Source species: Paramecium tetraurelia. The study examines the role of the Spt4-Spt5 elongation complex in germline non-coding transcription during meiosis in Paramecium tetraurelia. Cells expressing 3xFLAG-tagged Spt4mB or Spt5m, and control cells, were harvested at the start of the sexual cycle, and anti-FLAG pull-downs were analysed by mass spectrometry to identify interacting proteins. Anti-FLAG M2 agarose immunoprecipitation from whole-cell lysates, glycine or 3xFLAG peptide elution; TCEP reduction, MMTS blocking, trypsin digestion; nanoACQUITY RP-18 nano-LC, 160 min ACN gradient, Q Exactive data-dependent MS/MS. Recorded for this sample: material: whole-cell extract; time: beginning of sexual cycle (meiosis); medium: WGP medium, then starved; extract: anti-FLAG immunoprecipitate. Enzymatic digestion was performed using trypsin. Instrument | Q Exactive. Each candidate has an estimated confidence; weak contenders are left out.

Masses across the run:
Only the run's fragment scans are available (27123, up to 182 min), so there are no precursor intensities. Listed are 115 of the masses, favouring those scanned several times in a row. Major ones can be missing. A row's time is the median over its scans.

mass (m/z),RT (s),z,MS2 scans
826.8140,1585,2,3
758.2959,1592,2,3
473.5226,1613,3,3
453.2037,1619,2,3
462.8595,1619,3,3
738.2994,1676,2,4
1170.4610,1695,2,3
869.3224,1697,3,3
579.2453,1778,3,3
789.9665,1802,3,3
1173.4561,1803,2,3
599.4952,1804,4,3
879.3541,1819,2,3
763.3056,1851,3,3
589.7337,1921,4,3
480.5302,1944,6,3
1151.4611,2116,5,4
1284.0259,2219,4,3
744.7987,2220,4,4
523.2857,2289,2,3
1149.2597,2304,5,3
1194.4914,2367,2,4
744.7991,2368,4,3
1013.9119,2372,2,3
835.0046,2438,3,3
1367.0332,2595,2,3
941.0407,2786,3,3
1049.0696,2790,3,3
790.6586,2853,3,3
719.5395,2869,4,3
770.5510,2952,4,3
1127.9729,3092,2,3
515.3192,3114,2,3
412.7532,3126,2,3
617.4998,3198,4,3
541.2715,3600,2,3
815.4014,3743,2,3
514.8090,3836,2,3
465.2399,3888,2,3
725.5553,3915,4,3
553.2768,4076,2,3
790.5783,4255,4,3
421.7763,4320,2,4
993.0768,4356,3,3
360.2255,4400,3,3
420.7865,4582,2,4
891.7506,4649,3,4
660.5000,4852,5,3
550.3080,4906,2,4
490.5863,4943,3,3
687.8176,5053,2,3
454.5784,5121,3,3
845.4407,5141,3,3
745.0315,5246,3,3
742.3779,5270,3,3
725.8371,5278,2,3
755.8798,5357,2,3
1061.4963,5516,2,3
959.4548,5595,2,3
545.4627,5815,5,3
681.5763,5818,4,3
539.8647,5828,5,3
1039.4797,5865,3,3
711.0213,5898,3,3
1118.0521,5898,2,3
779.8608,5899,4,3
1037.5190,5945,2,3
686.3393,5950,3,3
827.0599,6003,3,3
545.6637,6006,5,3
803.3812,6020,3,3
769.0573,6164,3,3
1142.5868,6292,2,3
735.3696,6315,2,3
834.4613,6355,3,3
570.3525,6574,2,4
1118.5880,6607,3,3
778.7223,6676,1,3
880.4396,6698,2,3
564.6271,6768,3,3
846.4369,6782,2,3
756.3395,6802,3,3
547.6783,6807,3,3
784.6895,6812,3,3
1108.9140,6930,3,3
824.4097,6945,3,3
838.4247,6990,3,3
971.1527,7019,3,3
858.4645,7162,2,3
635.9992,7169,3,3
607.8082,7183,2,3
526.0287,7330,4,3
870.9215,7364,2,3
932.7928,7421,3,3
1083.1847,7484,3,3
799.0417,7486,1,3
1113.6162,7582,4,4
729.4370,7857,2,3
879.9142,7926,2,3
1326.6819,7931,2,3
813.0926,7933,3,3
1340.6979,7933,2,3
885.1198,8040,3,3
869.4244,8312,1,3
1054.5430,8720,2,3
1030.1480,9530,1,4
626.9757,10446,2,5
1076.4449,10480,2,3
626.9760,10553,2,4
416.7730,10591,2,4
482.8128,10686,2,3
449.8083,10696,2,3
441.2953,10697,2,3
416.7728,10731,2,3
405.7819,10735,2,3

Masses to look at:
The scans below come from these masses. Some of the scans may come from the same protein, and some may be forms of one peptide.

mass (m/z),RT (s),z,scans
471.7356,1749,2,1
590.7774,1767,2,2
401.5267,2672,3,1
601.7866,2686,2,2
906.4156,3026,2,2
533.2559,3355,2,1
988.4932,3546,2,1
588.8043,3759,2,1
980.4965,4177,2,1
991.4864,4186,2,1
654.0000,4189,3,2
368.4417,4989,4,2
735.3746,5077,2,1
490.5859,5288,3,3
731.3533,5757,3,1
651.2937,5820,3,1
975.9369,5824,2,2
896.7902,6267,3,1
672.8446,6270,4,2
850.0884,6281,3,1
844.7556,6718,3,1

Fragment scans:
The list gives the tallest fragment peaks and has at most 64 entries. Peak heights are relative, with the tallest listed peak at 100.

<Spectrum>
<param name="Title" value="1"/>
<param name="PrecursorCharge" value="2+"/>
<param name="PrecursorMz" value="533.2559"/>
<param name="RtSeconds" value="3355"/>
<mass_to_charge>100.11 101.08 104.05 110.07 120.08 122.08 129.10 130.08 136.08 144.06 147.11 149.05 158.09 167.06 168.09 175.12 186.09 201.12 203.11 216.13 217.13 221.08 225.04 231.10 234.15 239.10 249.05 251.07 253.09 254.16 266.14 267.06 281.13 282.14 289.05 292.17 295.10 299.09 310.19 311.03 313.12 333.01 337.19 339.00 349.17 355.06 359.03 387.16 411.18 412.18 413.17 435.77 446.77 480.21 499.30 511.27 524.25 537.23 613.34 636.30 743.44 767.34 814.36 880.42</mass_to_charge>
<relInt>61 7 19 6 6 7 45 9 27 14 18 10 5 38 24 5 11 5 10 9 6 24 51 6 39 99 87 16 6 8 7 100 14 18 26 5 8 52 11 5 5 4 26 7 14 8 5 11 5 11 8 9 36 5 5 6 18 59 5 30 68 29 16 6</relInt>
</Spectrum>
Best hit: QGIMVGMDSK
Assignment confidence: 0.99
From: Actin 1 isoform 1 (act1-1, Q867E9)
Peaks accounted for:
| m/z | ion |
|---|---|
| 147.11 | y1 +K |
| 234.15 | y2 +S |
| 349.17 | y3 +D |
| 480.21 | y4 +M |
| 537.23 | y5 +G |
| 636.30 | y6 +V |
| 767.34 | y7 +M |
| 880.42 | y8 +I |
| 186.09 | b2 +QG |
| 129.10 | y1-H2O |
| 216.13 | y2-H2O |
| 282.14 | b3-NH3 |
| 511.27 | b5-H2O |
| 814.36 | b8-H2O |
| 158.09 | a2 |
| 524.25 | precursor-H2O²⁺ |
| 104.05 | imm(M) |

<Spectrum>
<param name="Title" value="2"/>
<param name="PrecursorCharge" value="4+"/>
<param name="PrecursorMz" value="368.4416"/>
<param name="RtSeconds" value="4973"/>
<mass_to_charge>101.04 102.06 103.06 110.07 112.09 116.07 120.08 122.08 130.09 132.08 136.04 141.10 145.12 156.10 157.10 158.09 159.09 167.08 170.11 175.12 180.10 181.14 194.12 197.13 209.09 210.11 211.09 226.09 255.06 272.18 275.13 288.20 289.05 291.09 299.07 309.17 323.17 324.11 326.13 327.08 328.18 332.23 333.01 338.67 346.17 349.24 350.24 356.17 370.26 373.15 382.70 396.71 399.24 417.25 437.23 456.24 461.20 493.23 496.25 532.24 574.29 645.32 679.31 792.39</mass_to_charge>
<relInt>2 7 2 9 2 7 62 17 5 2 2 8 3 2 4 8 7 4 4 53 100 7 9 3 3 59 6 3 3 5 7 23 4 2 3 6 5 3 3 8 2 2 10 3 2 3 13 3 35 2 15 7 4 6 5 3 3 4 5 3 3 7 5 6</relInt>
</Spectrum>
Best hit: IWHHAFFNELR at M+1
Assignment confidence: 0.99
From: Actin 1 isoform 1 (act1-1, Q867E9)
Peaks accounted for:
| m/z | ion |
|---|---|
| 175.12 | y1 +R |
| 288.20 | y2 +L |
| 417.25 | y3 +E |
| 437.23 | b3 +IWH |
| 574.29 | b4 +H |
| 645.32 | b5 +A |
| 323.17 | b5²⁺ |
| 792.39 | b6 +F |
| 158.09 | y1-NH3 |
| 399.24 | y3-H2O |
| 210.11 | b3-H2O²⁺ |
| 272.18 | a2 |
| 275.13 | internal-HH |
| 356.17 | internal-HAF |
| 461.20 | internal-WHH |
| 493.23 | internal-HHAF |
| 532.24 | internal-WHHA |
| 102.06 | imm(E) |
| 110.07 | imm(H) |
| 112.09 | imm(R-NH3) |
| 120.08 | imm(F) |
| 159.09 | imm(W) |

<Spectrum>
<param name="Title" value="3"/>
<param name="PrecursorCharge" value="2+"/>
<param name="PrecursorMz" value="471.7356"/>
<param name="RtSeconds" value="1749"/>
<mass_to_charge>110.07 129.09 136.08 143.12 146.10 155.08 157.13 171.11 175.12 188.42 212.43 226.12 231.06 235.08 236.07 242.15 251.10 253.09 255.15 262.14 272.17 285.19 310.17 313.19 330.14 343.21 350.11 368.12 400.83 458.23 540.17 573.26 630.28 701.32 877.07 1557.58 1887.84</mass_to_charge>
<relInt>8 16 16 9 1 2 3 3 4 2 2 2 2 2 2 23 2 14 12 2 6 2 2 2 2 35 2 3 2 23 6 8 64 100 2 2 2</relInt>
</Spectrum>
Best hit: AGIAGDDAPR
Assignment confidence: 0.99
From: Actin 1 isoform 1 (act1-1, Q867E9)
Peaks accounted for:
| m/z | ion |
|---|---|
| 175.12 | y1 +R |
| 272.17 | y2 +P |
| 343.21 | y3 +A |
| 458.23 | y4 +D |
| 573.26 | y5 +D |
| 630.28 | y6 +G |
| 701.32 | y7 +A |
| 242.15 | b3 +AGI |
| 313.19 | b4 +A |
| 255.15 | y2-NH3 |
| 285.19 | a4 |
| 143.12 | internal-GI-CO |
| 171.11 | internal-GI |
| 231.06 | internal-DD |

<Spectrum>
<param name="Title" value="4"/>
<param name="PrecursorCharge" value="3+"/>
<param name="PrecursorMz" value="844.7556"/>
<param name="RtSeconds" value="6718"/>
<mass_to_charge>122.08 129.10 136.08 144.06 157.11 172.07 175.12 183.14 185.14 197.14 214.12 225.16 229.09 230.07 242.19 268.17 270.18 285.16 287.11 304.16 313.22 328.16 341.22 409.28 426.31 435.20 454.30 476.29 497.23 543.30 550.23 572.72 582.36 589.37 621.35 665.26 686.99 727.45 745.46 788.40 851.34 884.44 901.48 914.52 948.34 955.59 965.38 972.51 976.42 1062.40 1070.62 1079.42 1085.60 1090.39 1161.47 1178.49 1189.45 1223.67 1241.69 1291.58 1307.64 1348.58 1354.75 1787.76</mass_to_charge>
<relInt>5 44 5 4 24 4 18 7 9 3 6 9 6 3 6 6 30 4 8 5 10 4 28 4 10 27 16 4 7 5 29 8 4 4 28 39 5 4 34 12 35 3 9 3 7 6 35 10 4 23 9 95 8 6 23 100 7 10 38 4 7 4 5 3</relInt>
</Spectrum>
Best hit: GVLALKYPIDNGIVNNWDDMER
Assignment confidence: 0.99
From: Actin 1 isoform 1 (act1-1, Q867E9)
Peaks accounted for:
| m/z | ion |
|---|---|
| 175.12 | y1 +R |
| 304.16 | y2 +E |
| 435.20 | y3 +M |
| 550.23 | y4 +D |
| 665.26 | y5 +D |
| 851.34 | y6 +W |
| 965.38 | y7 +N |
| 1079.42 | y8 +N |
| 1178.49 | y9 +V |
| 1291.58 | y10 +I |
| 1348.58 | y11 +G |
| 270.18 | b3 +GVL |
| 341.22 | b4 +A |
| 454.30 | b5 +L |
| 745.46 | b7 +KY |
| 955.59 | b9 +PI |
| 1070.62 | b10 +D |
| 1241.69 | b12 +NG |
| 621.35 | b12²⁺ |
| 157.11 | y1-H2O |
| 948.34 | y7-NH3 |
| 1062.40 | y8-NH3 |
| 1161.47 | y9-NH3 |
| 727.45 | b7-H2O |
| 1223.67 | b12-H2O |
| 129.10 | a2 |
| 242.19 | a3 |
| 313.22 | a4 |
| 426.31 | a5 |
| 214.12 | internal-VN |
| 229.09 | internal-NN |
| 285.16 | internal-NGI |
| 328.16 | internal-VNN |
| 476.29 | internal-ALKY |
| 497.23 | internal-PIDNG |
| 136.08 | imm(Y) |

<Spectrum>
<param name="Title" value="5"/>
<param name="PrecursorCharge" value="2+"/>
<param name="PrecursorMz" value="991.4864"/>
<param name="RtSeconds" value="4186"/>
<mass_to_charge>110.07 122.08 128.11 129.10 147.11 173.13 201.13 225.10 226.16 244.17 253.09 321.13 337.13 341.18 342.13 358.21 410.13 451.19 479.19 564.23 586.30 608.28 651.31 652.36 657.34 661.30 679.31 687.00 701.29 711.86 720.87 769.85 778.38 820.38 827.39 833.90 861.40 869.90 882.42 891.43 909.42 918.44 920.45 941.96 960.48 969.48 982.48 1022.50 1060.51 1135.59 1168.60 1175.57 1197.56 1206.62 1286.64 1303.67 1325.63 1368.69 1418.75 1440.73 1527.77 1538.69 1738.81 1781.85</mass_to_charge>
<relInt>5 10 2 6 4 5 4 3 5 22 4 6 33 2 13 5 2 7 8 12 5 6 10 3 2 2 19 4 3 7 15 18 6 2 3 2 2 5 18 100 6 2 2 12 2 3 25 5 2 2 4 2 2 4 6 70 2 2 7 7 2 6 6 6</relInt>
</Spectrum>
Best hit: VTPEDHPALLTEAPMNPK + a sodium ion in place of a proton (+21.982 Da) (site open)
Assignment confidence: 0.90
From: Actin 1 isoform 1 (act1-1, Q867E9)
Peaks accounted for:
| m/z | ion |
|---|---|
| 147.11 | y1 +K |
| 244.17 | y2 +P |
| 358.21 | y3 +N |
| 586.30 | y5 +PM |
| 657.34 | y6 +A |
| 909.42 | y8 +TE[Cation:Na] |
| 1022.50 | y9 +L |
| 1135.59 | y10 +L |
| 1206.62 | y11 +A |
| 1303.67 | y12 +P |
| 1440.73 | y13 +H |
| 720.87 | y13²⁺ |
| 778.38 | y14²⁺ +D |
| 1781.85 | y16 +PE |
| 891.43 | y16²⁺ |
| 941.96 | y17²⁺ +T |
| 201.13 | b2 +VT |
| 679.31 | b6 |
| 960.48 | b9 +PAL |
| 1325.63 | b12 +LTE[Cation:Na] |
| 1738.81 | b16 |
| 869.90 | b16²⁺ |
| 918.44 | b17²⁺ +P |
| 129.10 | y1-H2O |
| 226.16 | y2-H2O |
| 341.18 | y3-NH3 |
| 1286.64 | y12-NH3 |
| 711.86 | y13-H2O²⁺ |
| 833.90 | y15-H2O²⁺ |
| 882.42 | y16-H2O²⁺ |
| 661.30 | b6-H2O |
| 861.40 | b16-NH3²⁺ |
| 173.13 | a2 |
| 651.31 | a6 |
| 982.48 | precursor-H2O²⁺ |
| 225.10 | internal-DH-CO |
| 253.09 | internal-DH |
| 342.13 | internal-PED |
| 479.19 | internal-PEDH |
| 110.07 | imm(H) |

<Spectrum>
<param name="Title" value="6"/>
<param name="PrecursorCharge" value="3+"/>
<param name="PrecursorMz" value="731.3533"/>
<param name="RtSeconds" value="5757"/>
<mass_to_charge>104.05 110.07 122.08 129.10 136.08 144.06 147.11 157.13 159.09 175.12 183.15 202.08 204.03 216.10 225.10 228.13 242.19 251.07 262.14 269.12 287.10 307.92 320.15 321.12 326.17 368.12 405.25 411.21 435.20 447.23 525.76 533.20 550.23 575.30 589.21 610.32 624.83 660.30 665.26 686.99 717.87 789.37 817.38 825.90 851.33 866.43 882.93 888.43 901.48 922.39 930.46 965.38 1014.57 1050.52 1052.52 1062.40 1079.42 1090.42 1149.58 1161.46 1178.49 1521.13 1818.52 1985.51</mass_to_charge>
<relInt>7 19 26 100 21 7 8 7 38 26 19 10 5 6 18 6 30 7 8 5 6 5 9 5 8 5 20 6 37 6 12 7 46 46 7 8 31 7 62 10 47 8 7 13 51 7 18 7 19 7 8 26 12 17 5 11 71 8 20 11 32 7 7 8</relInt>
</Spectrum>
Relative to scan 4, the neutral mass is about 340.21 Da lighter. Shared peaks include scan 4's y1, y3, y4, y5, y6, y7, y8 and y9. Moved by the same mass: scan 4's b7 to 405.25 (b3 here), b12 to 901.48 (b8 here).
Best hit: LKYPIDNGIVNNWDDMER
Assignment confidence: 0.99
From: Actin 1 isoform 1 (act1-1, Q867E9)
Peaks accounted for:
| m/z | ion |
|---|---|
| 175.12 | y1 +R |
| 435.20 | y3 +ME |
| 550.23 | y4 +D |
| 665.26 | y5 +D |
| 851.33 | y6 +W |
| 965.38 | y7 +N |
| 1079.42 | y8 +N |
| 1178.49 | y9 +V |
| 242.19 | b2 +LK |
| 405.25 | b3 +Y |
| 901.48 | b8 |
| 1014.57 | b9 +I |
| 533.20 | y4-NH3 |
| 1062.40 | y8-NH3 |
| 1161.46 | y9-NH3 |
| 326.17 | internal-PID |
| 610.32 | internal-PIDNGI |
| 104.05 | imm(M) |
| 136.08 | imm(Y) |
| 159.09 | imm(W) |

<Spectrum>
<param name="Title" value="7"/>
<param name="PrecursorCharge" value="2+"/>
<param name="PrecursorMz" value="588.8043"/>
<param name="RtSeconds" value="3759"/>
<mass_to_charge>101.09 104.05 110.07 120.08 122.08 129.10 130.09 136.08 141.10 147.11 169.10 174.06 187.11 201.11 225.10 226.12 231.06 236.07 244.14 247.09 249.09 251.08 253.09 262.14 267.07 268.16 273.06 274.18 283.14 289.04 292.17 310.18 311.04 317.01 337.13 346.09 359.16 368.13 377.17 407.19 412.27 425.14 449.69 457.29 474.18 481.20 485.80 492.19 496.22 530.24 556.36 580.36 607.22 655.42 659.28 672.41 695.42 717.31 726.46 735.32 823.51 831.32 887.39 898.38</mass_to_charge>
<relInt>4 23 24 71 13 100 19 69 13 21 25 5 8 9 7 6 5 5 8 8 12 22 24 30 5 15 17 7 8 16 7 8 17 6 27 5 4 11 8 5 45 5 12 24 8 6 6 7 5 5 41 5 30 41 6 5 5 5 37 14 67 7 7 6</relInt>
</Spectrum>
Best hit: CCFPAVVGRPK
Assignment confidence: 0.98
From: Actin 1 isoform 1 (act1-1, Q867E9)
Peaks accounted for:
| m/z | ion |
|---|---|
| 147.11 | y1 +K |
| 457.29 | y4 +GRP |
| 556.36 | y5 +V |
| 655.42 | y6 +V |
| 726.46 | y7 +A |
| 823.51 | y8 +P |
| 485.80 | y9²⁺ +F |
| 129.10 | y1-H2O |
| 130.09 | y1-NH3 |
| 412.27 | internal-VVGR |
| 580.36 | internal-PAVVGR |
| 120.08 | imm(F) |

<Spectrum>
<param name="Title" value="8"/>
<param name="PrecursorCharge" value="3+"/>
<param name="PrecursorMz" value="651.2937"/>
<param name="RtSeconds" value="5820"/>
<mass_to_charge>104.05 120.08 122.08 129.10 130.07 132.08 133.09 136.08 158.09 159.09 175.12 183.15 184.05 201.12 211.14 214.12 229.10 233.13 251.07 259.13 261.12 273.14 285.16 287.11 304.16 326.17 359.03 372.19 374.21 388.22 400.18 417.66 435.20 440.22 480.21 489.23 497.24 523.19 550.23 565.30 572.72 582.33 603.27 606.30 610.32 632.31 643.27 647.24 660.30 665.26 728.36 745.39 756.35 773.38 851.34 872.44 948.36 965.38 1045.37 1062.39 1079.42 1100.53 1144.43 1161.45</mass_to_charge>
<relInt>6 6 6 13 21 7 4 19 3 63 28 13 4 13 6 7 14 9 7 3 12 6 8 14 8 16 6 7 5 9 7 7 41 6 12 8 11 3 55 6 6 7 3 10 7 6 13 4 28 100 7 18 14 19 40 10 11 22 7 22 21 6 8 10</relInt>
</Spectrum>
Best hit: YPIDNGIVNNWDDMER at M+1
Assignment confidence: 0.99
From: Actin 1 isoform 1 (act1-1, Q867E9)
Peaks accounted for:
| m/z | ion |
|---|---|
| 175.12 | y1 +R |
| 304.16 | y2 +E |
| 435.20 | y3 +M |
| 550.23 | y4 +D |
| 665.26 | y5 +D |
| 851.34 | y6 +W |
| 965.38 | y7 +N |
| 1079.42 | y8 +N |
| 261.12 | b2 +YP |
| 374.21 | b3 +I |
| 489.23 | b4 +D |
| 603.27 | b5 +N |
| 660.30 | b6 +G |
| 773.38 | b7 +I |
| 1100.53 | b10 +VNN |
| 158.09 | y1-NH3 |
| 647.24 | y5-H2O |
| 417.66 | y6-NH3²⁺ |
| 948.36 | y7-NH3 |
| 1062.39 | y8-NH3 |
| 1161.45 | y9-NH3 |
| 643.27 | b6-NH3 |
| 756.35 | b7-NH3 |
| 233.13 | a2 |
| 632.31 | a6 |
| 745.39 | a7 |
| 214.12 | internal-VN |
| 285.16 | internal-NGI |
| 326.17 | internal-PID |
| 400.18 | internal-IDNG |
| 440.22 | internal-PIDN |
| 497.24 | internal-PIDNG |
| 610.32 | internal-PIDNGI |
| 104.05 | imm(M) |
| 136.08 | imm(Y) |
| 159.09 | imm(W) |

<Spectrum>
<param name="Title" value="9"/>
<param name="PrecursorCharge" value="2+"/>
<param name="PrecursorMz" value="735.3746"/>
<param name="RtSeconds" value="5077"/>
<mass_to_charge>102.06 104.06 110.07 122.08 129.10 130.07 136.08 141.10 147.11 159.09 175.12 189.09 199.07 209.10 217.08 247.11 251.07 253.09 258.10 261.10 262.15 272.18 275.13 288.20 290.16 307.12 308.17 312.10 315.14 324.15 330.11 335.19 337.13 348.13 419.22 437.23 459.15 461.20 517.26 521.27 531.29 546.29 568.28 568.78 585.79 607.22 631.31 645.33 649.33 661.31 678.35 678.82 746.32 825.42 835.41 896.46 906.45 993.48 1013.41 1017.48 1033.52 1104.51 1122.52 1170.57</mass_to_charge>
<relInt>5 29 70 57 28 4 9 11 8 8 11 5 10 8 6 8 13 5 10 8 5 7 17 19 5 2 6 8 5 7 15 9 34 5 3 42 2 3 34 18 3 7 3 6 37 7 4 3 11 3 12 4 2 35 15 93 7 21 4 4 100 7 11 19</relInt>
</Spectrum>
Best hit: IWHHAFFNELR
Assignment confidence: 0.99
From: Actin 1 isoform 1 (act1-1, Q867E9)
Peaks accounted for:
| m/z | ion |
|---|---|
| 175.12 | y1 +R |
| 288.20 | y2 +L |
| 531.29 | y4 +NE |
| 678.35 | y5 +F |
| 825.42 | y6 +F |
| 896.46 | y7 +A |
| 1033.52 | y8 +H |
| 517.26 | y8²⁺ |
| 1170.57 | y9 +H |
| 585.79 | y9²⁺ |
| 437.23 | b3 +IWH |
| 645.33 | b5 +HA |
| 419.22 | b3-H2O |
| 272.18 | a2 |
| 209.10 | internal-HA |
| 275.13 | internal-HH |
| 324.15 | internal-WH |
| 461.20 | internal-WHH |
| 102.06 | imm(E) |
| 110.07 | imm(H) |
| 159.09 | imm(W) |

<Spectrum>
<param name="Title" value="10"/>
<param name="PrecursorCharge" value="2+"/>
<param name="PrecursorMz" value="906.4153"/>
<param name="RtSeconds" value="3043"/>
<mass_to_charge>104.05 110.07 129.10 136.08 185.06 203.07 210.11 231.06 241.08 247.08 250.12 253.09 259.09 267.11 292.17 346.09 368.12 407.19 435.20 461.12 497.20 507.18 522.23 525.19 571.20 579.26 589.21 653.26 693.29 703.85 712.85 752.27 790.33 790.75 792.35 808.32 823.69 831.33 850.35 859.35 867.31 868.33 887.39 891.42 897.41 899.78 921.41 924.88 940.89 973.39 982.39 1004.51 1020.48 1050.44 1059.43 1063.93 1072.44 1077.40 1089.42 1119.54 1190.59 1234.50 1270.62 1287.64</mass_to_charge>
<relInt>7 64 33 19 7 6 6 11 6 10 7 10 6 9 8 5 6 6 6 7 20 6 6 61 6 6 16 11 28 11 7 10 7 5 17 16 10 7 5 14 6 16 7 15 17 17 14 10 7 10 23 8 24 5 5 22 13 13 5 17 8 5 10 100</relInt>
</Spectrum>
Best hit: [Acetyl]-SEEHPAVVIDNGSGQCK
Assignment confidence: 0.99
From: Actin 1 isoform 1 (act1-1, Q867E9)
Peaks accounted for:
| m/z | ion |
|---|---|
| 250.12 | y2 +CK |
| 435.20 | y4 +GQ |
| 579.26 | y6 +GS |
| 808.32 | y8 +DN |
| 921.41 | y9 +I |
| 1020.48 | y10 +V |
| 1190.59 | y12 +AV |
| 1287.64 | y13 +P |
| 712.85 | y14²⁺ +H |
| 259.09 | b2 +[Acetyl]-SE |
| 525.19 | b4 +EH |
| 792.35 | b7 +PAV |
| 891.42 | b8 +V |
| 1004.51 | b9 +I |
| 1119.54 | b10 +D |
| 129.10 | y1-H2O |
| 1270.62 | y13-NH3 |
| 703.85 | y14-H2O²⁺ |
| 241.08 | b2-H2O |
| 507.18 | b4-H2O |
| 497.20 | a4 |
| 897.41 | precursor-H2O²⁺ |
| 267.11 | internal-EH |
| 110.07 | imm(H) |

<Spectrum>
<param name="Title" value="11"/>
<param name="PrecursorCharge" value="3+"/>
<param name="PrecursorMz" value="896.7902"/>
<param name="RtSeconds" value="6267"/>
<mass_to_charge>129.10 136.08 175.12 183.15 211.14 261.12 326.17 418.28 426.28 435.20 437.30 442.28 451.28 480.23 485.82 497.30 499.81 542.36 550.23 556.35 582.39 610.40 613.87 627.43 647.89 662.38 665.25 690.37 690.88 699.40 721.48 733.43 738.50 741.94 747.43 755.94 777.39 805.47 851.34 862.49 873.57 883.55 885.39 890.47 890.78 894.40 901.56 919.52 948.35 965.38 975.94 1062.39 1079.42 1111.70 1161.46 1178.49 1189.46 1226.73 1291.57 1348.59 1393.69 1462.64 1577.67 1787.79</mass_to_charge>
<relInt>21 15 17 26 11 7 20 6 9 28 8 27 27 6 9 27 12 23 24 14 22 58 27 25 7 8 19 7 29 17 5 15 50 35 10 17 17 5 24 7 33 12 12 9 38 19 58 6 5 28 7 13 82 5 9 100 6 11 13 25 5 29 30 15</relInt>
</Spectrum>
Compared with scan 4, the neutral mass is about 156.10 Da heavier. Recurring here: that scan's y4, y5, y6, y7, y8, y9, y10 and y11. Shifted by that mass: that scan's b3 to 426.28 (b4 here), b5 to 610.40 (b6 here), b7 to 901.56 (b8 here), b9 to 1111.70 (b10 here), b10 to 1226.73 (b11 here).
Best hit: RGVLALKYPIDNGIVNNWDDMER
Assignment confidence: 0.99
From: Actin 1 isoform 1 (act1-1, Q867E9)
Peaks accounted for:
| m/z | ion |
|---|---|
| 175.12 | y1 +R |
| 435.20 | y3 +ME |
| 550.23 | y4 +D |
| 665.25 | y5 +D |
| 851.34 | y6 +W |
| 965.38 | y7 +N |
| 1079.42 | y8 +N |
| 1178.49 | y9 +V |
| 1291.57 | y10 +I |
| 1348.59 | y11 +G |
| 1462.64 | y12 +N |
| 1577.67 | y13 +D |
| 1787.79 | y15 +PI |
| 894.40 | y15²⁺ |
| 975.94 | y16²⁺ +Y |
| 426.28 | b4 |
| 610.40 | b6 +AL |
| 738.50 | b7 +K |
| 901.56 | b8 +Y |
| 451.28 | b8²⁺ |
| 499.81 | b9²⁺ +P |
| 1111.70 | b10 +I |
| 556.35 | b10²⁺ |
| 1226.73 | b11 +D |
| 613.87 | b11²⁺ |
| 699.40 | b13²⁺ +NG |
| 755.94 | b14²⁺ +I |
| 805.47 | b15²⁺ +V |
| 862.49 | b16²⁺ +N |
| 919.52 | b17²⁺ +N |
| 948.35 | y7-NH3 |
| 1062.39 | y8-NH3 |
| 1161.46 | y9-NH3 |
| 883.55 | b8-H2O |
| 442.28 | b8-H2O²⁺ |
| 662.38 | b12-NH3²⁺ |
| 690.88 | b13-NH3²⁺ |
| 747.43 | b14-NH3²⁺ |
| 873.57 | a8 |
| 890.78 | precursor-H2O³⁺ |
| 183.15 | internal-PI-CO |
| 211.14 | internal-PI |
| 326.17 | internal-PID |
| 136.08 | imm(Y) |

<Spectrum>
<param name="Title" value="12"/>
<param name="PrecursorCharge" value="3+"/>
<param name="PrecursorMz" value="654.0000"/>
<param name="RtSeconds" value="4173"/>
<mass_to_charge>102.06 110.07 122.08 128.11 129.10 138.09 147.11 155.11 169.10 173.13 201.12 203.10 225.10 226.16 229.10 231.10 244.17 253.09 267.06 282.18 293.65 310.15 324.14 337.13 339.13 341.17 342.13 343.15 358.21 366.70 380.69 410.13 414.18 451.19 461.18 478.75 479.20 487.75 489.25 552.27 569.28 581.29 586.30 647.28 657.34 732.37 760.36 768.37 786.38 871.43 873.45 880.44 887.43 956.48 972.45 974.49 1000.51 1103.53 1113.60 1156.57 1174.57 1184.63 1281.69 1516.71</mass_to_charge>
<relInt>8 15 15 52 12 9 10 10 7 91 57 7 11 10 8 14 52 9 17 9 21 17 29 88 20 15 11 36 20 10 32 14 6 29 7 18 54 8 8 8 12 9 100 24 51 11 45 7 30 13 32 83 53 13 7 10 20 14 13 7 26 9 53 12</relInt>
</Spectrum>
Against scan 5, this peptide measures about 21.98 Da lighter. Recurring here: scan 5's b2, y1, y2, y3, y5 and y6. Shifted by that mass: scan 5's y8 to 887.43, y9 to 1000.51, y10 to 1113.60, y11 to 1184.63, y12 to 1281.69.
Best hit: VTPEDHPALLTEAPMNPK
Assignment confidence: 0.99
From: Actin 1 isoform 1 (act1-1, Q867E9)
Peaks accounted for:
| m/z | ion |
|---|---|
| 147.11 | y1 +K |
| 244.17 | y2 +P |
| 358.21 | y3 +N |
| 489.25 | y4 +M |
| 586.30 | y5 +P |
| 293.65 | y5²⁺ |
| 657.34 | y6 +A |
| 786.38 | y7 +E |
| 887.43 | y8 +T |
| 1000.51 | y9 +L |
| 1113.60 | y10 +L |
| 1184.63 | y11 +A |
| 1281.69 | y12 +P |
| 880.44 | y16²⁺ |
| 201.12 | b2 +VT |
| 129.10 | y1-H2O |
| 569.28 | y5-NH3 |
| 768.37 | y7-H2O |
| 871.43 | y16-H2O²⁺ |
| 173.13 | a2 |
| 169.10 | internal-PA |
| 203.10 | internal-TE-CO |
| 229.10 | internal-PM |
| 231.10 | internal-TE |
| 253.09 | internal-DH |
| 342.13 | internal-PED |
| 343.15 | internal-PMN |
| 414.18 | internal-APMN |
| 647.28 | internal-PEDHPA |
| 102.06 | imm(E) |

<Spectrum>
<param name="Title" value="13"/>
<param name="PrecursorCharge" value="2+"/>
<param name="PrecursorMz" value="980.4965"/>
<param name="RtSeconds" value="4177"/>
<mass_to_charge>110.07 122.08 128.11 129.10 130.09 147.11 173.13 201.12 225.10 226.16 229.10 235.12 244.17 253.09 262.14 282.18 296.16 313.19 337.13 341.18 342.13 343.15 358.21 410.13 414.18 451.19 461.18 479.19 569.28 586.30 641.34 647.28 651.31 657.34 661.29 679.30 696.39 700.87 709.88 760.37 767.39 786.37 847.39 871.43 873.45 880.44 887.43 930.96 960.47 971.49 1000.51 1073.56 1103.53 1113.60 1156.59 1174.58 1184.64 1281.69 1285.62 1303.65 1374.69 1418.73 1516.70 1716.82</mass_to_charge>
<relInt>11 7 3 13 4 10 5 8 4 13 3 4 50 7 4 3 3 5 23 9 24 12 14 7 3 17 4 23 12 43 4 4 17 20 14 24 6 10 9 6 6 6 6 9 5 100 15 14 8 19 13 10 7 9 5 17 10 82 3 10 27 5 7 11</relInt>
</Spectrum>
Same neutral mass as scan 12, in a different charge state and at about the same time. Shared peaks include scan 12's y6, y7, y8, y9, y10, y11, y12 and y16²⁺.
Best hit: VTPEDHPALLTEAPMNPK
Assignment confidence: 0.99
From: Actin 1 isoform 1 (act1-1, Q867E9)
Peaks accounted for:
| m/z | ion |
|---|---|
| 147.11 | y1 +K |
| 244.17 | y2 +P |
| 358.21 | y3 +N |
| 586.30 | y5 +PM |
| 657.34 | y6 +A |
| 786.37 | y7 +E |
| 887.43 | y8 +T |
| 1000.51 | y9 +L |
| 1113.60 | y10 +L |
| 1184.64 | y11 +A |
| 1281.69 | y12 +P |
| 641.34 | y12²⁺ |
| 1418.73 | y13 +H |
| 709.88 | y13²⁺ |
| 767.39 | y14²⁺ +D |
| 880.44 | y16²⁺ +PE |
| 930.96 | y17²⁺ +T |
| 679.30 | b6 |
| 847.39 | b8 +PA |
| 960.47 | b9 +L |
| 1073.56 | b10 +L |
| 1303.65 | b12 +TE |
| 1374.69 | b13 +A |
| 1716.82 | b16 +PMN |
| 129.10 | y1-H2O |
| 130.09 | y1-NH3 |
| 226.16 | y2-H2O |
| 341.18 | y3-NH3 |
| 569.28 | y5-NH3 |
| 700.87 | y13-H2O²⁺ |
| 871.43 | y16-H2O²⁺ |
| 661.29 | b6-H2O |
| 1156.59 | b11-H2O |
| 173.13 | a2 |
| 651.31 | a6 |
| 971.49 | precursor-H2O²⁺ |
| 225.10 | internal-DH-CO |
| 229.10 | internal-PM |
| 235.12 | internal-HP |
| 253.09 | internal-DH |
| 282.18 | internal-PAL |
| 343.15 | internal-PMN |
| 414.18 | internal-APMN |
| 479.19 | internal-PEDH |
| 647.28 | internal-PEDHPA |
| 110.07 | imm(H) |

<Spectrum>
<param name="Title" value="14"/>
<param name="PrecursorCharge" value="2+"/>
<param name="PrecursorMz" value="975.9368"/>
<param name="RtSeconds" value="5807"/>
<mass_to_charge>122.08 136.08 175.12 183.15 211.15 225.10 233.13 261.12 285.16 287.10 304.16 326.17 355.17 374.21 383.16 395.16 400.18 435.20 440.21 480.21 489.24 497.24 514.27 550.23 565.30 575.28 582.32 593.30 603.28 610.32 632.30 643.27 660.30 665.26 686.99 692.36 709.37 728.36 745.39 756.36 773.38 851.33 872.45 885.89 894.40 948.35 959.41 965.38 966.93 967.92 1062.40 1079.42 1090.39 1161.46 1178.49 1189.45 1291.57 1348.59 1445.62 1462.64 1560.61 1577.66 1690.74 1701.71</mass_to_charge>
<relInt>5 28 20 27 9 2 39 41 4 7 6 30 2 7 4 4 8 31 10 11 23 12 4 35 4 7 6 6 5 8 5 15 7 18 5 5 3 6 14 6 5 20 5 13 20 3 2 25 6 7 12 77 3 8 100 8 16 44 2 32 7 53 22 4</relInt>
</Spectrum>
Compared with scan 6, the neutral mass is about 241.18 Da lighter. The peaks in common include scan 6's y1, y3, y4, y5, y6, y7, y8 and y9. Moved by the same mass: scan 6's b8 to 660.30 (b6 here), b9 to 773.38 (b7 here).
Best hit: YPIDNGIVNNWDDMER
Assignment confidence: 0.99
From: Actin 1 isoform 1 (act1-1, Q867E9)
Peaks accounted for:
| m/z | ion |
|---|---|
| 175.12 | y1 +R |
| 304.16 | y2 +E |
| 435.20 | y3 +M |
| 550.23 | y4 +D |
| 665.26 | y5 +D |
| 851.33 | y6 +W |
| 965.38 | y7 +N |
| 1079.42 | y8 +N |
| 1178.49 | y9 +V |
| 1291.57 | y10 +I |
| 1348.59 | y11 +G |
| 1462.64 | y12 +N |
| 1577.66 | y13 +D |
| 1690.74 | y14 +I |
| 894.40 | y15²⁺ +P |
| 261.12 | b2 +YP |
| 374.21 | b3 +I |
| 489.24 | b4 +D |
| 603.28 | b5 +N |
| 660.30 | b6 +G |
| 773.38 | b7 +I |
| 872.45 | b8 +V |
| 948.35 | y7-NH3 |
| 1062.40 | y8-NH3 |
| 1161.46 | y9-NH3 |
| 1445.62 | y12-NH3 |
| 885.89 | y15-NH3²⁺ |
| 643.27 | b6-NH3 |
| 756.36 | b7-NH3 |
| 233.13 | a2 |
| 575.28 | a5 |
| 632.30 | a6 |
| 745.39 | a7 |
| 966.93 | precursor-H2O²⁺ |
| 183.15 | internal-PI-CO |
| 211.15 | internal-PI |
| 285.16 | internal-NGI |
| 287.10 | internal-DNG |
| 326.17 | internal-PID |
| 400.18 | internal-IDNG |
| 440.21 | internal-PIDN |
| 497.24 | internal-PIDNG |
| 610.32 | internal-PIDNGI |
| 136.08 | imm(Y) |

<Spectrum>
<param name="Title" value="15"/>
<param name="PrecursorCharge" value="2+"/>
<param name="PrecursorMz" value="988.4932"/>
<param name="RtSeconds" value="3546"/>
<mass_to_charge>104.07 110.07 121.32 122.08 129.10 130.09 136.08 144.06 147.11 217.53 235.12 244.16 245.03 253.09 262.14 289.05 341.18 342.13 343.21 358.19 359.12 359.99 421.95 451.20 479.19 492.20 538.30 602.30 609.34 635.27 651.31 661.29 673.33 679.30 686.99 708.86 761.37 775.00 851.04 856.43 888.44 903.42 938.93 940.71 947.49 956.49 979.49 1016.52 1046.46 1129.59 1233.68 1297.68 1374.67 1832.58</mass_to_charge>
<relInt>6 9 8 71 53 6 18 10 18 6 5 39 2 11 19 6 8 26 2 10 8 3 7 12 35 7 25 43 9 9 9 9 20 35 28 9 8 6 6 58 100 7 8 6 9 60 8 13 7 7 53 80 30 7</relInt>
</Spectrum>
Against scan 13, the neutral mass is about 15.99 Da heavier. Recurring here: scan 13's b6, b13, y1 and y2. Moved by the same mass: that scan's y5 to 602.30, y6 to 673.33, y8 to 903.42, y9 to 1016.52, y10 to 1129.59.
Best hit: VTPEDHPALLTEAPM[Oxidation]NPK
Assignment confidence: 0.98
From: Actin 1 isoform 1 (act1-1, Q867E9)
Peaks accounted for:
| m/z | ion |
|---|---|
| 147.11 | y1 +K |
| 244.16 | y2 +P |
| 602.30 | y5 +PM[Oxidation]N |
| 673.33 | y6 +A |
| 903.42 | y8 +TE |
| 1016.52 | y9 +L |
| 1129.59 | y10 +L |
| 1297.68 | y12 +PA |
| 888.44 | y16²⁺ |
| 679.30 | b6 |
| 1374.67 | b13 |
| 129.10 | y1-H2O |
| 130.09 | y1-NH3 |
| 341.18 | y3-NH3 |
| 538.30 | y5-CH4SO |
| 609.34 | y6-CH4SO |
| 1233.68 | y12-CH4SO |
| 708.86 | y13-H2O²⁺ |
| 856.43 | y16-CH4SO²⁺ |
| 661.29 | b6-H2O |
| 956.49 | precursor-CH4SO²⁺ |
| 979.49 | precursor-H2O²⁺ |
| 235.12 | internal-HP |
| 253.09 | internal-DH |
| 479.19 | internal-PEDH |
| 110.07 | imm(H) |

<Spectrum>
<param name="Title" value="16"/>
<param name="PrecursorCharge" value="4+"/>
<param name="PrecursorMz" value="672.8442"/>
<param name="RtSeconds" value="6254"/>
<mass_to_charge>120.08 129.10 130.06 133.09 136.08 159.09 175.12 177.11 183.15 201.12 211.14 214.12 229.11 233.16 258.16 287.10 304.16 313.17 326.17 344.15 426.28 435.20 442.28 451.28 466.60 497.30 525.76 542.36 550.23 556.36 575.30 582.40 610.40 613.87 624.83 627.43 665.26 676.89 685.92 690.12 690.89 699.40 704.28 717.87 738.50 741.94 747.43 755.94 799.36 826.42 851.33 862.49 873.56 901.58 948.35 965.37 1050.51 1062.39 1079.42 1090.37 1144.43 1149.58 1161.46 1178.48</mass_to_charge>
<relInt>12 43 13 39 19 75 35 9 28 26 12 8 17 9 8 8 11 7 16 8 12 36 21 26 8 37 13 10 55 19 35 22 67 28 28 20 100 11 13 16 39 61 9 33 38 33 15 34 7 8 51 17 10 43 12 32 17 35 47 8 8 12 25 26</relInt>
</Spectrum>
Same neutral mass as scan 11, at another charge and at about the same time. The peaks in common include scan 11's y1, y3, y4, y5, y6, y7, y8 and y9.
Best hit: RGVLALKYPIDNGIVNNWDDMER
Assignment confidence: 0.99
From: Actin 1 isoform 1 (act1-1, Q867E9)
Peaks accounted for:
| m/z | ion |
|---|---|
| 175.12 | y1 +R |
| 304.16 | y2 +E |
| 435.20 | y3 +M |
| 550.23 | y4 +D |
| 665.26 | y5 +D |
| 851.33 | y6 +W |
| 965.37 | y7 +N |
| 1079.42 | y8 +N |
| 1178.48 | y9 +V |
| 426.28 | b4 |
| 610.40 | b6 +AL |
| 738.50 | b7 +K |
| 451.28 | b8²⁺ +Y |
| 556.36 | b10²⁺ +PI |
| 613.87 | b11²⁺ +D |
| 699.40 | b13²⁺ +NG |
| 466.60 | b13³⁺ |
| 755.94 | b14²⁺ +I |
| 862.49 | b16²⁺ +VN |
| 948.35 | y7-NH3 |
| 1062.39 | y8-NH3 |
| 1161.46 | y9-NH3 |
| 442.28 | b8-H2O²⁺ |
| 690.89 | b13-NH3²⁺ |
| 747.43 | b14-NH3²⁺ |
| 211.14 | internal-PI |
| 214.12 | internal-VN |
| 287.10 | internal-DNG |
| 326.17 | internal-PID |
| 136.08 | imm(Y) |
| 159.09 | imm(W) |

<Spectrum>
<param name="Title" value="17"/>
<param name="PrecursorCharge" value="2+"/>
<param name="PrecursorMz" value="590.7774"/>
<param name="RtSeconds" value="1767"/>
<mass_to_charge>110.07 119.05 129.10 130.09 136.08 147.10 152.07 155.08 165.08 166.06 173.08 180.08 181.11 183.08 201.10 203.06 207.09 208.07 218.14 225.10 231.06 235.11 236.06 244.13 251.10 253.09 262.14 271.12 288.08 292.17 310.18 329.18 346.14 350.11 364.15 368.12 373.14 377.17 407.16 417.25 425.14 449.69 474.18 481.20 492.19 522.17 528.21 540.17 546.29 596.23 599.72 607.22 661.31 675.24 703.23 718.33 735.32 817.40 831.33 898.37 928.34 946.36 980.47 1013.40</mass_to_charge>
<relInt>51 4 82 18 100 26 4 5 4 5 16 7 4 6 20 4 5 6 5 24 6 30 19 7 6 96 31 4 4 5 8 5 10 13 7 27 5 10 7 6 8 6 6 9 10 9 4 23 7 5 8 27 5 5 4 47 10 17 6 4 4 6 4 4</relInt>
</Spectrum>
Best hit: EAYVGDEAQAK
Assignment confidence: 0.99
From: Actin 1 isoform 1 (act1-1, Q867E9)
Peaks accounted for:
| m/z | ion |
|---|---|
| 417.25 | y4 |
| 546.29 | y5 +E |
| 661.31 | y6 +D |
| 718.33 | y7 +G |
| 817.40 | y8 +V |
| 980.47 | y9 +Y |
| 364.15 | b3 +EAY |
| 129.10 | y1-H2O |
| 130.09 | y1-NH3 |
| 329.18 | y3-NH3 |
| 183.08 | b2-H2O |
| 346.14 | b3-H2O |
| 373.14 | internal-GDEA |
| 136.08 | imm(Y) |

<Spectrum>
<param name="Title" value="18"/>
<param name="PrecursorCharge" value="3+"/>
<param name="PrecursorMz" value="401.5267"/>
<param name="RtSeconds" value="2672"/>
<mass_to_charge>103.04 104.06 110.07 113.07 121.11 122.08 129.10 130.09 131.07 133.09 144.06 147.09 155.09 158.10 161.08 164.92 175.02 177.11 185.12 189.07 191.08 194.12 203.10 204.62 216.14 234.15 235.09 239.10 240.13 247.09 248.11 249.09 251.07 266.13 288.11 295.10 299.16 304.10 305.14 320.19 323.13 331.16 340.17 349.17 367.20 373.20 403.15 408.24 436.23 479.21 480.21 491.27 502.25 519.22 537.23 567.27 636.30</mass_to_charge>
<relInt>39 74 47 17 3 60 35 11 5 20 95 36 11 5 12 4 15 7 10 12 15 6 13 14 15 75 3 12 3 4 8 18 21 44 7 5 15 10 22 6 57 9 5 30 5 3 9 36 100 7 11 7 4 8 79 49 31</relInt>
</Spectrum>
Against scan 1, this peptide measures about 137.06 Da heavier. Shared peaks include that scan's y2, y3, y4, y5 and y6.
Best hit: HQGIMVGMDSK
Assignment confidence: 0.99
From: Actin 1 isoform 1 (act1-1, Q867E9)
Peaks accounted for:
| m/z | ion |
|---|---|
| 234.15 | y2 +SK |
| 349.17 | y3 +D |
| 480.21 | y4 +M |
| 537.23 | y5 +G |
| 636.30 | y6 +V |
| 266.13 | b2 +HQ |
| 436.23 | b4 +GI |
| 567.27 | b5 +M |
| 129.10 | y1-H2O |
| 130.09 | y1-NH3 |
| 216.14 | y2-H2O |
| 331.16 | y3-H2O |
| 519.22 | y5-H2O |
| 248.11 | b2-H2O |
| 305.14 | b3-H2O |
| 408.24 | a4 |
| 161.08 | internal-GM-CO |
| 189.07 | internal-GM |
| 304.10 | internal-GMD |
| 110.07 | imm(H) |

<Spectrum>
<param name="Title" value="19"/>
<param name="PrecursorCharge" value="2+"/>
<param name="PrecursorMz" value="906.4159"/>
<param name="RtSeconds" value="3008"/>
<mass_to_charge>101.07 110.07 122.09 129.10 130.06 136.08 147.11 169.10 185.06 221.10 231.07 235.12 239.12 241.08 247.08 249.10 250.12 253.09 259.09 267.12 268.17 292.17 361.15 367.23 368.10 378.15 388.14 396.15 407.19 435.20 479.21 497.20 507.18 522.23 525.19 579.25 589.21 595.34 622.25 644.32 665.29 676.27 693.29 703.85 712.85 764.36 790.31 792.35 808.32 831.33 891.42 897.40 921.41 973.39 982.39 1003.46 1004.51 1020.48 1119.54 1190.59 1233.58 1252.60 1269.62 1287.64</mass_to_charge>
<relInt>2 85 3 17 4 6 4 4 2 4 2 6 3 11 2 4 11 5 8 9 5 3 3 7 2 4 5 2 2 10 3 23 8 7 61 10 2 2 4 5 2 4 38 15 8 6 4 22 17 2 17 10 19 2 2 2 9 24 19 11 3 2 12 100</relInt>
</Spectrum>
The same precursor as scan 10. The peaks in common include that scan's y4, y6, y8, y9, y10, y12, y13 and y14²⁺.
Best hit: [Acetyl]-SEEHPAVVIDNGSGQCK
Assignment confidence: 0.99
From: Actin 1 isoform 1 (act1-1, Q867E9)
Peaks accounted for:
| m/z | ion |
|---|---|
| 147.11 | y1 +K |
| 250.12 | y2 +C |
| 435.20 | y4 +GQ |
| 522.23 | y5 +S |
| 579.25 | y6 +G |
| 808.32 | y8 +DN |
| 921.41 | y9 +I |
| 1020.48 | y10 +V |
| 1190.59 | y12 +AV |
| 1287.64 | y13 +P |
| 644.32 | y13²⁺ |
| 712.85 | y14²⁺ +H |
| 259.09 | b2 +[Acetyl]-SE |
| 388.14 | b3 +E |
| 525.19 | b4 +H |
| 622.25 | b5 +P |
| 693.29 | b6 +A |
| 792.35 | b7 +V |
| 891.42 | b8 +V |
| 1004.51 | b9 +I |
| 1119.54 | b10 +D |
| 1233.58 | b11 +N |
| 129.10 | y1-H2O |
| 361.15 | y3-NH3 |
| 676.27 | y7-NH3 |
| 790.31 | y8-H2O |
| 396.15 | y8-NH3²⁺ |
| 1003.46 | y10-NH3 |
| 1269.62 | y13-H2O |
| 703.85 | y14-H2O²⁺ |
| 241.08 | b2-H2O |
| 507.18 | b4-H2O |
| 497.20 | a4 |
| 665.29 | a6 |
| 764.36 | a7 |
| 897.40 | precursor-H2O²⁺ |
| 169.10 | internal-PA |
| 235.12 | internal-HP |
| 101.07 | imm(Q) |
| 110.07 | imm(H) |

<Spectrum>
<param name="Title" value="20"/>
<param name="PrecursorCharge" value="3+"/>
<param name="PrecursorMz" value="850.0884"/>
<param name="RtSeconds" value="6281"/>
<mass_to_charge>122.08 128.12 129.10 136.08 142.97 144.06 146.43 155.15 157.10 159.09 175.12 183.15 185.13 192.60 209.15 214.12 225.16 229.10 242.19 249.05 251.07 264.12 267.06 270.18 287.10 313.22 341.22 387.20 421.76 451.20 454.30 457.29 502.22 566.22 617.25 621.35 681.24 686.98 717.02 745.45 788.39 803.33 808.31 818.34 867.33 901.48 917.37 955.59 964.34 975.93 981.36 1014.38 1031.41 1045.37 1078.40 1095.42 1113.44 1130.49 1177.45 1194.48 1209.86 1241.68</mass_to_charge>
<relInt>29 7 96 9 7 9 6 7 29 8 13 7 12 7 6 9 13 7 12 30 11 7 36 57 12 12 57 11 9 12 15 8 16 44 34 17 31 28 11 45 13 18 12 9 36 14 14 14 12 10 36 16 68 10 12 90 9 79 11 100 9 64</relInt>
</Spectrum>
Against scan 4, this peptide measures about 16.00 Da heavier. The peaks in common include that scan's b3, b4, b5, b7, b9, b12, b12²⁺ and y1. Moved by the same mass: scan 4's y3 to 451.20, y4 to 566.22, y5 to 681.24, y6 to 867.33, y7 to 981.36.
Best hit: GVLALKYPIDNGIVNNWDDM[Oxidation]ER
Assignment confidence: 0.99
From: Actin 1 isoform 1 (act1-1, Q867E9)
Peaks accounted for:
| m/z | ion |
|---|---|
| 175.12 | y1 +R |
| 451.20 | y3 +M[Oxidation]E |
| 566.22 | y4 +D |
| 681.24 | y5 +D |
| 867.33 | y6 +W |
| 981.36 | y7 +N |
| 1095.42 | y8 +N |
| 1194.48 | y9 +V |
| 270.18 | b3 +GVL |
| 341.22 | b4 +A |
| 454.30 | b5 +L |
| 745.45 | b7 +KY |
| 421.76 | b8²⁺ +P |
| 955.59 | b9 +I |
| 1241.68 | b12 +DNG |
| 621.35 | b12²⁺ |
| 502.22 | y4-CH4SO |
| 617.25 | y5-CH4SO |
| 803.33 | y6-CH4SO |
| 917.37 | y7-CH4SO |
| 964.34 | y7-NH3 |
| 1031.41 | y8-CH4SO |
| 1078.40 | y8-NH3 |
| 1130.49 | y9-CH4SO |
| 1177.45 | y9-NH3 |
| 129.10 | a2 |
| 242.19 | a3 |
| 313.22 | a4 |
| 185.13 | internal-LA |
| 214.12 | internal-VN |
| 287.10 | internal-DNG |
| 136.08 | imm(Y) |
| 159.09 | imm(W) |

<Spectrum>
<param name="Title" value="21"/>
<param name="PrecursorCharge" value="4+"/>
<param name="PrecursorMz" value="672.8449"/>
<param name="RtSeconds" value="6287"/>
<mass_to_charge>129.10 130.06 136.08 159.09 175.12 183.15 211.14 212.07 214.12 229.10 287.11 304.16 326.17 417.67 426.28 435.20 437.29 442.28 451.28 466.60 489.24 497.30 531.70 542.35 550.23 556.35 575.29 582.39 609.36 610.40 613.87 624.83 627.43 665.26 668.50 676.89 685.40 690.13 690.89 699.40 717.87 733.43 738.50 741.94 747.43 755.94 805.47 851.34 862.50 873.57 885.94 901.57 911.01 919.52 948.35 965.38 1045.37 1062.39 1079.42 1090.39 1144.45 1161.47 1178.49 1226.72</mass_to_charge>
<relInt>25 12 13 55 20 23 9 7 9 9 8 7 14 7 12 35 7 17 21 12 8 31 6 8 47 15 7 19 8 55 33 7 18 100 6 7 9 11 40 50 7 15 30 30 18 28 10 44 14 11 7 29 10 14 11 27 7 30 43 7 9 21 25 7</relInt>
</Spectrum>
Same neutral mass as scan 11, in a different charge state and at about the same time. Shared peaks include scan 11's y1, y3, y4, y5, y6, y7, y8 and y9.
Best hit: RGVLALKYPIDNGIVNNWDDMER
Assignment confidence: 0.99
From: Actin 1 isoform 1 (act1-1, Q867E9)
Peaks accounted for:
| m/z | ion |
|---|---|
| 175.12 | y1 +R |
| 304.16 | y2 +E |
| 435.20 | y3 +M |
| 550.23 | y4 +D |
| 665.26 | y5 +D |
| 851.34 | y6 +W |
| 965.38 | y7 +N |
| 1079.42 | y8 +N |
| 1178.49 | y9 +V |
| 610.40 | b6 |
| 738.50 | b7 +K |
| 901.57 | b8 +Y |
| 451.28 | b8²⁺ |
| 556.35 | b10²⁺ +PI |
| 1226.72 | b11 +D |
| 613.87 | b11²⁺ |
| 699.40 | b13²⁺ +NG |
| 466.60 | b13³⁺ |
| 755.94 | b14²⁺ +I |
| 805.47 | b15²⁺ +V |
| 862.50 | b16²⁺ +N |
| 919.52 | b17²⁺ +N |
| 948.35 | y7-NH3 |
| 1062.39 | y8-NH3 |
| 531.70 | y8-NH3²⁺ |
| 1161.47 | y9-NH3 |
| 442.28 | b8-H2O²⁺ |
| 690.89 | b13-NH3²⁺ |
| 747.43 | b14-NH3²⁺ |
| 911.01 | b17-NH3²⁺ |
| 873.57 | a8 |
| 183.15 | internal-PI-CO |
| 211.14 | internal-PI |
| 214.12 | internal-VN |
| 229.10 | internal-NN |
| 326.17 | internal-PID |
| 136.08 | imm(Y) |
| 159.09 | imm(W) |

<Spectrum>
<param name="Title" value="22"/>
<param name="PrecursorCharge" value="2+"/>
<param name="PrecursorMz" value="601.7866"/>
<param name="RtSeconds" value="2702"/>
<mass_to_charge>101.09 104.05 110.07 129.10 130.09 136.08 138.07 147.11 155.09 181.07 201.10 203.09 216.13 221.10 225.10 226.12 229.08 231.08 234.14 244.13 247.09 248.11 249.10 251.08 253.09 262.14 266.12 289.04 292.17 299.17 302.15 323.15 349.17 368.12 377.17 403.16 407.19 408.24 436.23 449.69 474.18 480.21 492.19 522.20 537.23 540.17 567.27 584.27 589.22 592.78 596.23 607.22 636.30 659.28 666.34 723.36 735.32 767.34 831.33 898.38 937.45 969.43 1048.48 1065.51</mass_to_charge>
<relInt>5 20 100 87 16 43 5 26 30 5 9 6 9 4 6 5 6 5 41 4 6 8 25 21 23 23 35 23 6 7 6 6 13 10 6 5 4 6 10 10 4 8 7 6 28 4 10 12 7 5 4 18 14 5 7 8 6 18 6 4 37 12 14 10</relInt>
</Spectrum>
The same neutral mass as scan 18, in a different charge state. Recurring here: scan 18's b2, b4, b5, y2, y3, y4, y5 and y6.
Best hit: HQGIMVGMDSK
Assignment confidence: 0.99
From: Actin 1 isoform 1 (act1-1, Q867E9)
Peaks accounted for:
| m/z | ion |
|---|---|
| 147.11 | y1 +K |
| 234.14 | y2 +S |
| 349.17 | y3 +D |
| 480.21 | y4 +M |
| 537.23 | y5 +G |
| 636.30 | y6 +V |
| 767.34 | y7 +M |
| 937.45 | y9 +GI |
| 1065.51 | y10 +Q |
| 266.12 | b2 +HQ |
| 323.15 | b3 +G |
| 436.23 | b4 +I |
| 567.27 | b5 +M |
| 666.34 | b6 +V |
| 723.36 | b7 +G |
| 969.43 | b9 +MD |
| 129.10 | y1-H2O |
| 130.09 | y1-NH3 |
| 216.13 | y2-H2O |
| 1048.48 | y10-NH3 |
| 248.11 | b2-H2O |
| 249.10 | b2-NH3 |
| 408.24 | a4 |
| 592.78 | precursor-H2O²⁺ |
| 299.17 | internal-QGI |
| 302.15 | internal-GIM |
| 403.16 | internal-VGMD |
| 104.05 | imm(M) |
| 110.07 | imm(H) |

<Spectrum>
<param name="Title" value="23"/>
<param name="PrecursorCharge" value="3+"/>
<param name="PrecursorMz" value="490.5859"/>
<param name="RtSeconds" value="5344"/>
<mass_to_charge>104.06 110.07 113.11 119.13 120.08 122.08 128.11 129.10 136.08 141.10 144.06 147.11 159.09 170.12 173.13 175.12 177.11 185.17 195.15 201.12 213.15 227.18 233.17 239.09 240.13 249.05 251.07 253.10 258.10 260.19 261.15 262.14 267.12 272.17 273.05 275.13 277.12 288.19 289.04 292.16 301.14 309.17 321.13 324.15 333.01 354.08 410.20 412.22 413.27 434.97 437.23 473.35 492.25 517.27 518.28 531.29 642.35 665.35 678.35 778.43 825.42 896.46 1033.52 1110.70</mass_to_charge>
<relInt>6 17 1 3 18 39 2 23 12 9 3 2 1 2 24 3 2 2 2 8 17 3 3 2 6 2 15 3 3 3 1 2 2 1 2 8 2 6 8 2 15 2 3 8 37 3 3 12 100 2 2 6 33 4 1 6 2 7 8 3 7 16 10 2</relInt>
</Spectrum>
The same neutral mass as scan 9, at another charge, but 4 min later. Recurring here: that scan's y1, y4, y5, y6, y7, y8 and y8²⁺.
Best hit: IWHHAFFNELR
Assignment confidence: 0.90
From: Actin 1 isoform 1 (act1-1, Q867E9)
Peaks accounted for:
| m/z | ion |
|---|---|
| 175.12 | y1 +R |
| 531.29 | y4 +NEL |
| 678.35 | y5 +F |
| 825.42 | y6 +F |
| 896.46 | y7 +A |
| 1033.52 | y8 +H |
| 517.27 | y8²⁺ |
| 110.07 | imm(H) |
| 159.09 | imm(W) |

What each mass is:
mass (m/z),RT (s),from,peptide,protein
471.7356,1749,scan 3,AGIAGDDAPR,act1-1
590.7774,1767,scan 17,EAYVGDEAQAK,act1-1
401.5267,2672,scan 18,HQGIMVGMDSK,act1-1
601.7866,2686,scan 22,HQGIMVGMDSK,act1-1
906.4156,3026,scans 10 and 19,[Acetyl]-SEEHPAVVIDNGSGQCK,act1-1
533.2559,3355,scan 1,QGIMVGMDSK,act1-1
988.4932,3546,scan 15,VTPEDHPALLTEAPM[Oxidation]NPK,act1-1
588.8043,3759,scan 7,CCFPAVVGRPK,act1-1
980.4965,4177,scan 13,VTPEDHPALLTEAPMNPK,act1-1
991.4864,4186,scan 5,VTPEDHPALLTEAPMNPK with a sodium ion in place of a proton (+21.982 Da); the site is not settled,act1-1
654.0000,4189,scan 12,VTPEDHPALLTEAPMNPK,act1-1
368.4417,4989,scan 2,IWHHAFFNELR at M+1,act1-1
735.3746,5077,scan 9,IWHHAFFNELR,act1-1
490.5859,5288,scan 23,IWHHAFFNELR,act1-1
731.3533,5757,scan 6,LKYPIDNGIVNNWDDMER,act1-1
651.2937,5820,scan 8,YPIDNGIVNNWDDMER at M+1,act1-1
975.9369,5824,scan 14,YPIDNGIVNNWDDMER,act1-1
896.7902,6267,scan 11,RGVLALKYPIDNGIVNNWDDMER,act1-1
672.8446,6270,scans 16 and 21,RGVLALKYPIDNGIVNNWDDMER,act1-1
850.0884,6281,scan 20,GVLALKYPIDNGIVNNWDDM[Oxidation]ER,act1-1
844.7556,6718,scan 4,GVLALKYPIDNGIVNNWDDMER,act1-1

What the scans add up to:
- Scans 1, 2, 3, 4, 5, 6, 7, 8, 9, 10, 11, 12, 13, 14, 15, 16, 17, 18, 19, 20, 21, 22 and 23: 12 peptides of Actin 1 isoform 1 (act1-1, Q867E9). These scans cover residues 2-113 of its 375 residues.